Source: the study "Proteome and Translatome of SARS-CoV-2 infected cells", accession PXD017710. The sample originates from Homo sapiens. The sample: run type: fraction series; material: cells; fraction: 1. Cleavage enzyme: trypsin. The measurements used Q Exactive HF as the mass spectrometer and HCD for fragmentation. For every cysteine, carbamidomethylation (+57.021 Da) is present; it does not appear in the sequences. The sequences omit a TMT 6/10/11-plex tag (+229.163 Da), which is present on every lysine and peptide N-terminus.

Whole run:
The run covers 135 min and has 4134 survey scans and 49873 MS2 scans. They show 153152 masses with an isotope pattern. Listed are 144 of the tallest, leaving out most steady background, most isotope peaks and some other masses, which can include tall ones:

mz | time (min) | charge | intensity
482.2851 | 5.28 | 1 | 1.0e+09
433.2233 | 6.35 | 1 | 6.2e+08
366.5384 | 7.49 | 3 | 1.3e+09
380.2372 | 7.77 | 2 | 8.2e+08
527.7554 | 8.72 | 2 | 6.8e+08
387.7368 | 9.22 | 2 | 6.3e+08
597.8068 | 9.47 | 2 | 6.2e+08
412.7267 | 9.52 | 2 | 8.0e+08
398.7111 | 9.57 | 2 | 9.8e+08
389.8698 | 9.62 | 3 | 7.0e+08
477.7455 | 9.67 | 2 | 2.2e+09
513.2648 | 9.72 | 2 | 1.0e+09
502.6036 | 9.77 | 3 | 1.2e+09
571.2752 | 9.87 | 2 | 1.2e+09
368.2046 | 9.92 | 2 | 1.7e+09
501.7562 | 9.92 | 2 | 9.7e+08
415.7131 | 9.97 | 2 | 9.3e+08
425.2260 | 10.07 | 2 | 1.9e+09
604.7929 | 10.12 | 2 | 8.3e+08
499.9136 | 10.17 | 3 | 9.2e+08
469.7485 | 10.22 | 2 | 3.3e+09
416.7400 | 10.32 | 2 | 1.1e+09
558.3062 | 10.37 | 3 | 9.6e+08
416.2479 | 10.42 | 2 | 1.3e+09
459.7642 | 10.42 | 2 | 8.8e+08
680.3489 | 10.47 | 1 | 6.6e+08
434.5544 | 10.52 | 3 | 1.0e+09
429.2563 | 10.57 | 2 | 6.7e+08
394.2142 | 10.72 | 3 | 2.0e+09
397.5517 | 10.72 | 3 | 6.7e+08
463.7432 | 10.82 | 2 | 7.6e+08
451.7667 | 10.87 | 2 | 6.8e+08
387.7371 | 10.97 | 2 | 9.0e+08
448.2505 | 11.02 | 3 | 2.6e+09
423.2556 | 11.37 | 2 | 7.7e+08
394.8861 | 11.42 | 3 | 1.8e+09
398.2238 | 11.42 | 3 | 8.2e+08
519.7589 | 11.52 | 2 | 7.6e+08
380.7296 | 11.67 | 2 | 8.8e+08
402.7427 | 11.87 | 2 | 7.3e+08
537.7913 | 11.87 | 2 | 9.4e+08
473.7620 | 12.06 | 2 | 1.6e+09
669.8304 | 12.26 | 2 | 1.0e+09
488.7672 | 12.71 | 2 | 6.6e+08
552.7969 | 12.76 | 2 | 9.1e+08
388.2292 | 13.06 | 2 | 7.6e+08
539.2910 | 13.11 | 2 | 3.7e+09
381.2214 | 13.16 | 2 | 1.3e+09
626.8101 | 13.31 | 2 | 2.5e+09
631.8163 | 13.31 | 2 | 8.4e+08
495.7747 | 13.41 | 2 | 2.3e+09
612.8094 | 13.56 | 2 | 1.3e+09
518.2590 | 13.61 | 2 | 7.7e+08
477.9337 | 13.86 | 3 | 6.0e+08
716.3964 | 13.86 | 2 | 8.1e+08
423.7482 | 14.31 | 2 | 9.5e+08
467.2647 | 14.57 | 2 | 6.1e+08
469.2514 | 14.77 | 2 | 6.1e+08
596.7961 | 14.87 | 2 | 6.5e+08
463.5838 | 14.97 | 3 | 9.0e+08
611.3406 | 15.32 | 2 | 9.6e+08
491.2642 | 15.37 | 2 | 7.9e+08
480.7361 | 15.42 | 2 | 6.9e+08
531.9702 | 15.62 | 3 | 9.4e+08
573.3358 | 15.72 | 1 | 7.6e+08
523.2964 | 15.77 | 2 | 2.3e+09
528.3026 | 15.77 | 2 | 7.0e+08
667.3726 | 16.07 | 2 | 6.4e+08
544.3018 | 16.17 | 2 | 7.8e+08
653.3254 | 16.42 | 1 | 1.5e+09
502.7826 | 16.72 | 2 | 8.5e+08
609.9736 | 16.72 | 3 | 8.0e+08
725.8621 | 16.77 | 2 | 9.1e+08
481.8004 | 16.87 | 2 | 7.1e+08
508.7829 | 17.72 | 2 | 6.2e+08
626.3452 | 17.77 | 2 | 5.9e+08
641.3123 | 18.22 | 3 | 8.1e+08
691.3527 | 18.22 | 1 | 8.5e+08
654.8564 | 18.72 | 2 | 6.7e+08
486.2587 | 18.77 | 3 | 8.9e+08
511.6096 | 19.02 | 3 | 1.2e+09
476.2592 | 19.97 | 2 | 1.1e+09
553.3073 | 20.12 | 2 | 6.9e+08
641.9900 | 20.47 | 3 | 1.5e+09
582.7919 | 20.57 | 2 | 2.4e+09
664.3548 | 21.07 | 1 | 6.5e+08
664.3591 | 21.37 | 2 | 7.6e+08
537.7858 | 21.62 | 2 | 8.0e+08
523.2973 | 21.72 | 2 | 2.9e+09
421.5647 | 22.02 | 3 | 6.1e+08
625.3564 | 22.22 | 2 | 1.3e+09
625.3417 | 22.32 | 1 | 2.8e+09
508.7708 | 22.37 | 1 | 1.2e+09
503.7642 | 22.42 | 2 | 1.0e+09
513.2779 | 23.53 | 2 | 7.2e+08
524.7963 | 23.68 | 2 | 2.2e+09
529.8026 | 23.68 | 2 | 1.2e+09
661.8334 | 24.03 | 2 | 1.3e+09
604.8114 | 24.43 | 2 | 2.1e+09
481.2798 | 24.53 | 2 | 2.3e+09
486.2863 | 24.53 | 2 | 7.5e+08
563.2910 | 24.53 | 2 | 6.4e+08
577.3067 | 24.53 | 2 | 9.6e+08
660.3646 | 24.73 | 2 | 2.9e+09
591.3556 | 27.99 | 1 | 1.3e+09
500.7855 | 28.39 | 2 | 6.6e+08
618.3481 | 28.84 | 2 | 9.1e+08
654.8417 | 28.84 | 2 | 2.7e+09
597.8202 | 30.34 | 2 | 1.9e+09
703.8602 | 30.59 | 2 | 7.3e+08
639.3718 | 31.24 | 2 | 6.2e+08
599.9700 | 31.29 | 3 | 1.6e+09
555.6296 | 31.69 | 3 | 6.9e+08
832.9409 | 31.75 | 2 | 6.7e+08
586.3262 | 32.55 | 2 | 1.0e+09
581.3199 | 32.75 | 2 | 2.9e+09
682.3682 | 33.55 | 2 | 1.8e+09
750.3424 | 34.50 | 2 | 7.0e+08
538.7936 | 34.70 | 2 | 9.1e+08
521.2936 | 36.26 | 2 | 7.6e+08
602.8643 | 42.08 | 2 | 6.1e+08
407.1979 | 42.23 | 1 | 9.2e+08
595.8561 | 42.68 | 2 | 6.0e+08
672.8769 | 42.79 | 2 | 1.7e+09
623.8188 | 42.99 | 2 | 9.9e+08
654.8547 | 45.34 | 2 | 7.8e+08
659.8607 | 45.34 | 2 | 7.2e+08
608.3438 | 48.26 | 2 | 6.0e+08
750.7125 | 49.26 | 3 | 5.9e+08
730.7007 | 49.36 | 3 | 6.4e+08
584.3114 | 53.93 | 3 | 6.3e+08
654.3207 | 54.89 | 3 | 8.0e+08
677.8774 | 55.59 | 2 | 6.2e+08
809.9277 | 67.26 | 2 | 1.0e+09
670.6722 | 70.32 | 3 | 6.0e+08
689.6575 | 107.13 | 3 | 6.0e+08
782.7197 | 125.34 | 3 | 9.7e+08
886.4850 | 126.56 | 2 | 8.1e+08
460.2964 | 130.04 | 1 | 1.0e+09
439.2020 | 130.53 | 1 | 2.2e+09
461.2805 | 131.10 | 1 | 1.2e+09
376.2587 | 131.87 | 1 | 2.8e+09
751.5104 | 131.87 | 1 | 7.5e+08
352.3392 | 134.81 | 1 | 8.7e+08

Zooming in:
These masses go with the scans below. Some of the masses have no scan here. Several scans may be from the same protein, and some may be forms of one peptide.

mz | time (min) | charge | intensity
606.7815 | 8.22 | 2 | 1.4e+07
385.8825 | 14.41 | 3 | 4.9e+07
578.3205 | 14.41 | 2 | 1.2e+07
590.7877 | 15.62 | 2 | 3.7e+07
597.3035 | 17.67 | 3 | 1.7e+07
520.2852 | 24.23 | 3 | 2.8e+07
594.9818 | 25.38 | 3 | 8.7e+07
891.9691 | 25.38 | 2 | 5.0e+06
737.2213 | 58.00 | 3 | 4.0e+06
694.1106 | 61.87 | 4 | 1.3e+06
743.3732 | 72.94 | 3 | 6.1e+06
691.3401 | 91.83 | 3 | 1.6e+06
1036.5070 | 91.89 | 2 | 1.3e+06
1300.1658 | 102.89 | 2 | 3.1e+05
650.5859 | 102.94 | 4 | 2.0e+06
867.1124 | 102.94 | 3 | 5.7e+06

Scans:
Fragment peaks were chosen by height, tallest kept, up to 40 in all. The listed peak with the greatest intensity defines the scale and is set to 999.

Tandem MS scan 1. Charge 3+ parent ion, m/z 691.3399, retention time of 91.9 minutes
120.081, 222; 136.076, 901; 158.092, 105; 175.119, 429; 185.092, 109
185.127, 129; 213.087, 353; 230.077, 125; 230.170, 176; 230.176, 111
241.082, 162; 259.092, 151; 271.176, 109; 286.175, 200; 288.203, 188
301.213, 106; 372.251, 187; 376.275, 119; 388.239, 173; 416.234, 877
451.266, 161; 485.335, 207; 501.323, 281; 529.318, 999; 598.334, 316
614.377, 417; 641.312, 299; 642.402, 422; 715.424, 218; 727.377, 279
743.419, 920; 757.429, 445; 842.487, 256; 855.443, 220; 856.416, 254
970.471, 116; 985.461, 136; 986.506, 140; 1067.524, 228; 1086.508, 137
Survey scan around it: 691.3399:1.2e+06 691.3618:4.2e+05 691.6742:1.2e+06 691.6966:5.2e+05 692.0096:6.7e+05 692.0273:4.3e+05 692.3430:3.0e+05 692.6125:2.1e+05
Proposed peptides: {"GEIIDNDTEEEFYLR": 0.99}
Source protein: Beta-catenin-like protein 1 (CTNNBL1, Q8WYA6)
Ion assignments: 120.081 -> imm F; 136.076 -> imm Y; 158.092 -> y1-NH3; 175.119 -> y1; 230.077 -> internal-DN; 230.170 -> intact tag; 241.082 -> internal-EE-H2O; 259.092 -> internal-EE; 271.176 -> y2-NH3; 288.203 -> y2; 388.239 -> a2; 416.234 -> b2; 451.266 -> y3; 501.323 -> a3; 529.318 -> b3; 598.334 -> y4; 642.402 -> b4; 727.377 -> y5; 757.429 -> b5; 856.416 -> y6; 985.461 -> y7; 986.506 -> b7; 1086.508 -> y8

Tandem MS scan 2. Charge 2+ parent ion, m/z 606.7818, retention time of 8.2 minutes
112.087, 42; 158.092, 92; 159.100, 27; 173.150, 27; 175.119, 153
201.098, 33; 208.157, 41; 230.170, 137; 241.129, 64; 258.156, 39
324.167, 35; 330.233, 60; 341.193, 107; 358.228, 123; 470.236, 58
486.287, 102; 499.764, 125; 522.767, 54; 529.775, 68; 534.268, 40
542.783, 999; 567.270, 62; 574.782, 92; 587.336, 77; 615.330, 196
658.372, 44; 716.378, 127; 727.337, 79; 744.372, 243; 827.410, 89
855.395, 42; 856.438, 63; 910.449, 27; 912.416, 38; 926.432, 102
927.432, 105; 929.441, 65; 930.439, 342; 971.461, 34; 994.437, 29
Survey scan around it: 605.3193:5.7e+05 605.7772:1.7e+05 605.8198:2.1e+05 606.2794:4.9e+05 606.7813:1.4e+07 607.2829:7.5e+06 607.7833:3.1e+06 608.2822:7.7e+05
Proposed peptides: {"QQEEM[Oxidation]M[Oxidation]R": 0.99}
Source protein: Non-POU domain-containing octamer-binding protein (NONO, Q15233)
Ion assignments: 112.087 -> imm R-NH3; 158.092 -> y1-NH3; 175.119 -> y1; 230.170 -> intact tag; 258.156 -> y2-CH4SO; 330.233 -> a1; 358.228 -> b1; 486.287 -> b2; 574.782 -> p-CH4SO^2; 587.336 -> a3; 615.330 -> b3; 716.378 -> a4; 744.372 -> b4; 827.410 -> b5-CH4SO

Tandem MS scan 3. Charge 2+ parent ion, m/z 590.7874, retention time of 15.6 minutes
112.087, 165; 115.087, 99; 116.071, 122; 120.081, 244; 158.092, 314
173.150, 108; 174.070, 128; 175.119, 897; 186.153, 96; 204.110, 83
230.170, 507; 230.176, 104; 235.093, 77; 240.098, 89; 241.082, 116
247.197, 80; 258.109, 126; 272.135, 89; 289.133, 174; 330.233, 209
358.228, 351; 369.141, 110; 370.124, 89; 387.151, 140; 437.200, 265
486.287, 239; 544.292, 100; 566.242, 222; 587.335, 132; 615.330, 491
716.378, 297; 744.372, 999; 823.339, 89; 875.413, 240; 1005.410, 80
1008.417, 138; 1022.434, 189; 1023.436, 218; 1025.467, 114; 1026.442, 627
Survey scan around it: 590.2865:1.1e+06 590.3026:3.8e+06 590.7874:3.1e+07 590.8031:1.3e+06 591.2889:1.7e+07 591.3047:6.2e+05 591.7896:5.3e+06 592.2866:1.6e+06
Relative to scan 2, the neutral mass is about 31.99 Da lighter. Shared peaks include scan 2's b1, b2, b3, b4 and y1.
Proposed peptides: {"QQEEMMR": 0.99}
Source protein: Non-POU domain-containing octamer-binding protein (NONO, Q15233)
Ion assignments: 112.087 -> imm R-NH3; 158.092 -> y1-NH3; 175.119 -> y1; 230.170 -> intact tag; 240.098 -> internal-QE-H2O; 258.109 -> internal-QE; 289.133 -> y2-NH3; 330.233 -> a1; 358.228 -> b1; 369.141 -> internal-QEE-H2O; 387.151 -> internal-QEE; 437.200 -> y3; 486.287 -> b2; 566.242 -> y4; 587.335 -> a3; 615.330 -> b3; 716.378 -> a4; 744.372 -> b4; 823.339 -> y6; 875.413 -> b5

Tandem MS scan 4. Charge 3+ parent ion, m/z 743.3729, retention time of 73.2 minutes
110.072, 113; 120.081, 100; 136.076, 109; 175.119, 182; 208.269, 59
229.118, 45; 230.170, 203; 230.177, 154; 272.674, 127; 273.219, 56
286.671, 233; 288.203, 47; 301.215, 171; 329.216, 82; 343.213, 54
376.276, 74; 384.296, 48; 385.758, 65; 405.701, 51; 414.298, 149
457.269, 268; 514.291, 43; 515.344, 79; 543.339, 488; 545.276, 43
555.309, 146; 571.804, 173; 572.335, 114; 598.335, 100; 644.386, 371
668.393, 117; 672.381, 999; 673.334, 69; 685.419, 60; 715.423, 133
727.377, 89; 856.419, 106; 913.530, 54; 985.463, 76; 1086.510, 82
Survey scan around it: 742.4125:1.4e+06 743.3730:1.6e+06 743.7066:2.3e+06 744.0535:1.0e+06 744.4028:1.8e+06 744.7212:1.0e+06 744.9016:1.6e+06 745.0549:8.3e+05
Compared with scan 1, this peptide measures about 156.10 Da heavier. Shared peaks include scan 1's y1, y2, y4, y5, y6, y7 and y8. Moved by the same mass: scan 1's b2 to 572.335 (b3 here), b3 to 685.419 (b4 here), b5 to 913.530 (b6 here).
Proposed peptides: {"RGEIIDNDTEEEFYLR": 0.99}
Source protein: Beta-catenin-like protein 1 (CTNNBL1, Q8WYA6)
Ion assignments: 120.081 -> imm F; 136.076 -> imm Y; 175.119 -> y1; 230.170 -> intact tag; 286.671 -> b3^2; 288.203 -> y2; 343.213 -> b4^2; 457.269 -> b6^2; 514.291 -> b7^2; 555.309 -> b3-NH3; 571.804 -> b8^2; 572.335 -> b3; 598.335 -> y4; 668.393 -> b4-NH3; 685.419 -> b4; 727.377 -> y5; 856.419 -> y6; 913.530 -> b6; 985.463 -> y7; 1086.510 -> y8

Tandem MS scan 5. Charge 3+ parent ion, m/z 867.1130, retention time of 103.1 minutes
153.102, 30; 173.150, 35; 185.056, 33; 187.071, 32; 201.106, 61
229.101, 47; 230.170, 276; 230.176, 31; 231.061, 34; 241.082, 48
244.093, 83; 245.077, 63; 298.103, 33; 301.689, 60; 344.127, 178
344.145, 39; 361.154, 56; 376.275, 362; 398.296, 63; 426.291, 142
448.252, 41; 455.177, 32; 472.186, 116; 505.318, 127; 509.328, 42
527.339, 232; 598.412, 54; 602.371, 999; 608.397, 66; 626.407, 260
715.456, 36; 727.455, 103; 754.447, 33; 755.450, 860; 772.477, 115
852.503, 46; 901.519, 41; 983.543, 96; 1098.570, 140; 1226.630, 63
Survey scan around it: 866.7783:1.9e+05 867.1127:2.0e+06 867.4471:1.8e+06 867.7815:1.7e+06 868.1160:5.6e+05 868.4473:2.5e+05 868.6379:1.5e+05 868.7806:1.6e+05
Proposed peptides: {"PVTVEPMDQLDDEEGLPEK": 0.99}
Source protein: Non-POU domain-containing octamer-binding protein (NONO, Q15233)
Ion assignments: 187.071 -> internal-EG; 201.106 -> internal-PM-CO; 229.101 -> internal-PM; 230.170 -> intact tag; 231.061 -> internal-DD; 244.093 -> internal-DQ; 245.077 -> internal-DE; 301.689 -> y3^2; 344.127 -> internal-PMD; 344.145 -> internal-LDD; 376.275 -> y1; 398.296 -> a2; 426.291 -> b2; 472.186 -> internal-PMDQ; 505.318 -> y2; 509.328 -> b3-H2O; 527.339 -> b3; 598.412 -> a4; 602.371 -> y3; 608.397 -> b4-H2O; 626.407 -> b4; 715.456 -> y4; 727.455 -> a5; 755.450 -> b5; 772.477 -> y5; 852.503 -> b6; 901.519 -> y6; 983.543 -> b7; 1098.570 -> b8; 1226.630 -> b9

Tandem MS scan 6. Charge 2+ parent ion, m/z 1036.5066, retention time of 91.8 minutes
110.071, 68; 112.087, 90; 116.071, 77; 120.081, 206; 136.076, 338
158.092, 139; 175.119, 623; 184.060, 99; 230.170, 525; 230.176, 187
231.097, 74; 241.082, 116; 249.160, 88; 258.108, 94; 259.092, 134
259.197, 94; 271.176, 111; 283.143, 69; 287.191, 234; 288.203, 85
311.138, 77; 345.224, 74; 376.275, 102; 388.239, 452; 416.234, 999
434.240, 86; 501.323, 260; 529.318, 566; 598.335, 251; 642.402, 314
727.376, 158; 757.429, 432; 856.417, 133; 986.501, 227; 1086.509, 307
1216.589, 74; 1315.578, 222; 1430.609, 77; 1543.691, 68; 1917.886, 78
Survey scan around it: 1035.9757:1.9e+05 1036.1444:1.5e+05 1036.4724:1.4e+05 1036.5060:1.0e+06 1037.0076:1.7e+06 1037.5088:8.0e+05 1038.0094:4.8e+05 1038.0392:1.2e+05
Same neutral mass as scan 1, in a different charge state and at about the same time. Shared peaks include scan 1's b5, b7, y1, y2, y4, y5, y6 and y8.
Proposed peptides: {"GEIIDNDTEEEFYLR": 0.99}
Source protein: Beta-catenin-like protein 1 (CTNNBL1, Q8WYA6)
Ion assignments: 112.087 -> imm R-NH3; 120.081 -> imm F; 136.076 -> imm Y; 158.092 -> y1-NH3; 175.119 -> y1; 230.170 -> intact tag; 231.097 -> internal-TE; 241.082 -> internal-EE-H2O; 259.092 -> internal-EE; 259.197 -> a1; 271.176 -> y2-NH3; 283.143 -> internal-FY-CO; 287.191 -> b1; 288.203 -> y2; 311.138 -> internal-FY; 388.239 -> a2; 416.234 -> b2; 434.240 -> y3-NH3; 501.323 -> a3; 529.318 -> b3; 598.335 -> y4; 642.402 -> b4; 727.376 -> y5; 757.429 -> b5; 856.417 -> y6; 986.501 -> b7; 1086.509 -> y8; 1216.589 -> b9; 1315.578 -> y10; 1430.609 -> y11; 1543.691 -> y12

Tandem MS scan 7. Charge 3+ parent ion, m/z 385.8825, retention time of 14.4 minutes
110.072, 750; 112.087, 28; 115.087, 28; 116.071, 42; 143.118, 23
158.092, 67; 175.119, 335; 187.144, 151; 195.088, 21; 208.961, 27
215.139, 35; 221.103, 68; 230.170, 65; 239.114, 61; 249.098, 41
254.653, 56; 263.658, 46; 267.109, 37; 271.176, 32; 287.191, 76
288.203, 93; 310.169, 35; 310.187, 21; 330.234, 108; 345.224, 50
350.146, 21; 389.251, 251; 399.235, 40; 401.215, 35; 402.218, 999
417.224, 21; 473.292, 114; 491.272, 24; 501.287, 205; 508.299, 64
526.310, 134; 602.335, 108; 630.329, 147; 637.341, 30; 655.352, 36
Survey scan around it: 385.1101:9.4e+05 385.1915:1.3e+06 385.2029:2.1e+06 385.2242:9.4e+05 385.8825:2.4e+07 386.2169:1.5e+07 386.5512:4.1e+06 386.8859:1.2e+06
Proposed peptides: {"GDVEHTIR": 0.99}
Source protein: GMP reductase 2 (GMPR2, Q9P2T1)
Ion assignments: 110.072 -> imm H; 112.087 -> imm R-NH3; 158.092 -> y1-NH3; 175.119 -> y1; 187.144 -> internal-TI-CO; 215.139 -> internal-TI; 221.103 -> internal-HT-H2O; 230.170 -> intact tag; 239.114 -> internal-HT; 249.098 -> internal-EH-H2O; 254.653 -> y4-H2O^2; 263.658 -> y4^2; 267.109 -> internal-EH; 271.176 -> y2-NH3; 287.191 -> b1; 288.203 -> y2; 389.251 -> y3; 402.218 -> b2; 473.292 -> a3; 501.287 -> b3; 508.299 -> y4-H2O; 526.310 -> y4; 602.335 -> a4; 630.329 -> b4; 637.341 -> y5-H2O; 655.352 -> y5

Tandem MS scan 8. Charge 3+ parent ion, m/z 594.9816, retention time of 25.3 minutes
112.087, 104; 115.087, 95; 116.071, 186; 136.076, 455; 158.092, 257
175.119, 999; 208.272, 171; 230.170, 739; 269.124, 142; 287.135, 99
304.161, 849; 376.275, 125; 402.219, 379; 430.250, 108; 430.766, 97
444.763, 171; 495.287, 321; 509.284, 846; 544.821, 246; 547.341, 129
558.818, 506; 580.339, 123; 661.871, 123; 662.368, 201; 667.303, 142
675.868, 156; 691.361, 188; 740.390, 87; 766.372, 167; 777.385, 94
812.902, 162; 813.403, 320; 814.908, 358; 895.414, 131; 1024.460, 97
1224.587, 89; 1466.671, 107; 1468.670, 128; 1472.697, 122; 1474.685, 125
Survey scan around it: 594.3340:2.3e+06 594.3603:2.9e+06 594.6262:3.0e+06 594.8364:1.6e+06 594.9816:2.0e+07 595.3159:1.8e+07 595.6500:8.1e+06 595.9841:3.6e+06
Proposed peptides: {"GDKEEVAYEER": 0.99}
Source protein: Heme-binding protein 1 (HEBP1, Q9NRV9)
Ion assignments: 112.087 -> imm R-NH3; 136.076 -> imm Y; 158.092 -> y1-NH3; 175.119 -> y1; 230.170 -> intact tag; 287.135 -> y2-NH3; 304.161 -> y2; 402.219 -> b2; 444.763 -> b4^2; 509.284 -> b5^2; 558.818 -> b6^2; 667.303 -> y5; 675.868 -> b8^2; 691.361 -> y9^2; 740.390 -> b9^2; 766.372 -> y6; 895.414 -> y7; 1024.460 -> y8

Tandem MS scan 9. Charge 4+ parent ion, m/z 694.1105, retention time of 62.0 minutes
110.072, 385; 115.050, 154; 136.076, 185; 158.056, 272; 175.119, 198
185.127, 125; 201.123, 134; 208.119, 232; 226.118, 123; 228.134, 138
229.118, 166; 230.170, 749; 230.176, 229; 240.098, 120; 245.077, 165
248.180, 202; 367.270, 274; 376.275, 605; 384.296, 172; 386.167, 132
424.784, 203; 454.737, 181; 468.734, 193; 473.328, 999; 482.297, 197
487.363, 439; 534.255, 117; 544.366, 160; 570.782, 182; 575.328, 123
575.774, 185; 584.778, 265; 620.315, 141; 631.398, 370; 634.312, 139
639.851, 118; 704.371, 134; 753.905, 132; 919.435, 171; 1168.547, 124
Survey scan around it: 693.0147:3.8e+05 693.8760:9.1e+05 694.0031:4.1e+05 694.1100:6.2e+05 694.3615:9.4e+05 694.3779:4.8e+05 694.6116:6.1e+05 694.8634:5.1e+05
Proposed peptides: {"YREEEMTVVEEADDDKK": 0.99}
Source protein: Beta-catenin-like protein 1 (CTNNBL1, Q8WYA6)
Ion assignments: 136.076 -> imm Y; 230.170 -> intact tag; 367.270 -> y2^2; 376.275 -> y1; 424.784 -> y3^2; 468.734 -> b5^2; 482.297 -> y4^2; 534.255 -> b6^2; 575.328 -> y6^2; 575.774 -> b7-H2O^2; 584.778 -> b7^2; 634.312 -> b8^2; 639.851 -> y7^2; 704.371 -> y8^2; 753.905 -> y9^2; 919.435 -> b5-NH3; 1168.547 -> b7

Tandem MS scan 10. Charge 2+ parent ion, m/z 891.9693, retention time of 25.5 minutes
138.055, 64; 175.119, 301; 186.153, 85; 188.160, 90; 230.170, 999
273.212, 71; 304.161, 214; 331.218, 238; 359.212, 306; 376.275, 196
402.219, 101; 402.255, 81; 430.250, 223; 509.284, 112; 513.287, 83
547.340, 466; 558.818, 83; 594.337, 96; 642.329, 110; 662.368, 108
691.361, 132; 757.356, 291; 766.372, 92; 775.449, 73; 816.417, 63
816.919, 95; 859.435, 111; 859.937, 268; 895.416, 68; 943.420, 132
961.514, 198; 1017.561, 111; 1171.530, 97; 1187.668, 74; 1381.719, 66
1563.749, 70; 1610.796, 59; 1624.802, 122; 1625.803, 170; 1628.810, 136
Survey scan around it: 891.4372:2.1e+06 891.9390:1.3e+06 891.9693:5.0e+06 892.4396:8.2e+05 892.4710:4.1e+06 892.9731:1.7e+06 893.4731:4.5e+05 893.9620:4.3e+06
Same neutral mass as scan 8, at another charge and at about the same time. Shared peaks include scan 8's b2, b5^2, b6^2, y1, y2, y6, y7 and y9^2.
Proposed peptides: {"GDKEEVAYEER": 0.99}
Source protein: Heme-binding protein 1 (HEBP1, Q9NRV9)
Ion assignments: 175.119 -> y1; 230.170 -> intact tag; 304.161 -> y2; 402.219 -> b2; 509.284 -> b5^2; 558.818 -> b6^2; 594.337 -> b7^2; 691.361 -> y9^2; 766.372 -> y6; 895.416 -> y7; 1017.561 -> b5; 1187.668 -> b7; 1381.719 -> y9
Probably mixed in: EAM[Oxidation]EDGEIDGNK, 2+, precursor 891.44. Ions: 376.275 -> y1; 430.250 -> b2; 547.340 -> y3; 662.368 -> y4; 775.449 -> y5; 961.514 -> y7

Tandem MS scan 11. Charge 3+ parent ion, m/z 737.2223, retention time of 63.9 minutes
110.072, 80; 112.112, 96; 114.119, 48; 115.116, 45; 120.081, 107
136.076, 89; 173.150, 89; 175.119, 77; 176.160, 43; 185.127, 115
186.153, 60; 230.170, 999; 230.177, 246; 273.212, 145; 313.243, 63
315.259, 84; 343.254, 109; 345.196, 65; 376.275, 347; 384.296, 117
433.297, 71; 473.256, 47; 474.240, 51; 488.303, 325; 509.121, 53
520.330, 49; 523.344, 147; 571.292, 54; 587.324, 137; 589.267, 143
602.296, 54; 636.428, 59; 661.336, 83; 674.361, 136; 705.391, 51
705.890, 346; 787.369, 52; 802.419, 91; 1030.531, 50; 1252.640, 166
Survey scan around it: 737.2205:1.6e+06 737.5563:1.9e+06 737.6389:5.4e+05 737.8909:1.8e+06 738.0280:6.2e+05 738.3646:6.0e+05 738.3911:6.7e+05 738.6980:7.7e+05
Proposed peptides: not identified

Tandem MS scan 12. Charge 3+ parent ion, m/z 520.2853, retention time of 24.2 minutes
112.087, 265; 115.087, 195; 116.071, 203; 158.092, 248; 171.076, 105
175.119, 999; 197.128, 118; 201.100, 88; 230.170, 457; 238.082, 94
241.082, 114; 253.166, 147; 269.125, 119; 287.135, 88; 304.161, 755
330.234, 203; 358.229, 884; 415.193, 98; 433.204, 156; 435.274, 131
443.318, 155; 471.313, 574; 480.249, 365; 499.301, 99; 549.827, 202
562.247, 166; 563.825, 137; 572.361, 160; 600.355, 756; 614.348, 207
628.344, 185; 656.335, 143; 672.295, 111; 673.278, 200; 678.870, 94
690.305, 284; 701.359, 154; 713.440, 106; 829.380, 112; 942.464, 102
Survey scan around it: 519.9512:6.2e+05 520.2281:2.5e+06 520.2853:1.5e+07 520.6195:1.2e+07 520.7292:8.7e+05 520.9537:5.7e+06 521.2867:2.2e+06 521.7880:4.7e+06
Proposed peptides: {"QLELRQEEER": 0.99}
Source protein: Non-POU domain-containing octamer-binding protein (NONO, Q15233)
Ion assignments: 112.087 -> imm R-NH3; 158.092 -> y1-NH3; 175.119 -> y1; 230.170 -> intact tag; 287.135 -> y2-NH3; 304.161 -> y2; 330.234 -> a1; 358.229 -> b1; 415.193 -> y3-H2O; 433.204 -> y3; 435.274 -> b5^2; 443.318 -> a2; 471.313 -> b2; 480.249 -> y7^2; 499.301 -> b6^2; 562.247 -> y4; 563.825 -> b7^2; 572.361 -> a3; 600.355 -> b3; 628.344 -> b8^2; 672.295 -> y5-H2O; 673.278 -> y5-NH3; 690.305 -> y5; 713.440 -> b4; 829.380 -> y6-NH3; 942.464 -> y7-NH3

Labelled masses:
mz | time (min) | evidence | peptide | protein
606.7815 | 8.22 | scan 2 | QQEEM[Oxidation]M[Oxidation]R | NONO
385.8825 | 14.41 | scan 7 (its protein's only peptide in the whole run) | GDVEHTIR | GMPR2 (rests on one peptide)
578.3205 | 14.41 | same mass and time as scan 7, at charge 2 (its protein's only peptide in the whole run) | GDVEHTIR | GMPR2 (rests on one peptide)
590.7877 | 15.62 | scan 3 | QQEEMMR | NONO
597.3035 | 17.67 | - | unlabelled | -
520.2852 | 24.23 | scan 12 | QLELRQEEER | NONO
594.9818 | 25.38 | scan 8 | GDKEEVAYEER | HEBP1
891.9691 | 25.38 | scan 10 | GDKEEVAYEER | HEBP1
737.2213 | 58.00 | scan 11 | unlabelled | -
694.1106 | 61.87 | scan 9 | YREEEMTVVEEADDDKK | CTNNBL1
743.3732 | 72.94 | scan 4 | RGEIIDNDTEEEFYLR | CTNNBL1
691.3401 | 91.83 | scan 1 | GEIIDNDTEEEFYLR | CTNNBL1
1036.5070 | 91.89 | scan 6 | GEIIDNDTEEEFYLR | CTNNBL1
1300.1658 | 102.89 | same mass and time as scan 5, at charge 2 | PVTVEPMDQLDDEEGLPEK | NONO
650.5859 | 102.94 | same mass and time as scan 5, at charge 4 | PVTVEPMDQLDDEEGLPEK | NONO
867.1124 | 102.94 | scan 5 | PVTVEPMDQLDDEEGLPEK | NONO

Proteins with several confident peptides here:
- Scans 1, 4, 6 and 9: 3 peptides of Beta-catenin-like protein 1 (CTNNBL1, Q8WYA6). These scans cover residues 41-57 and 469-484 of its 563 residues.
- Scans 2, 3, 5 and 12: 3 peptides of Non-POU domain-containing octamer-binding protein (NONO, Q15233). These scans cover residues 221-239, 339-348 and 358-364 of its 471 residues.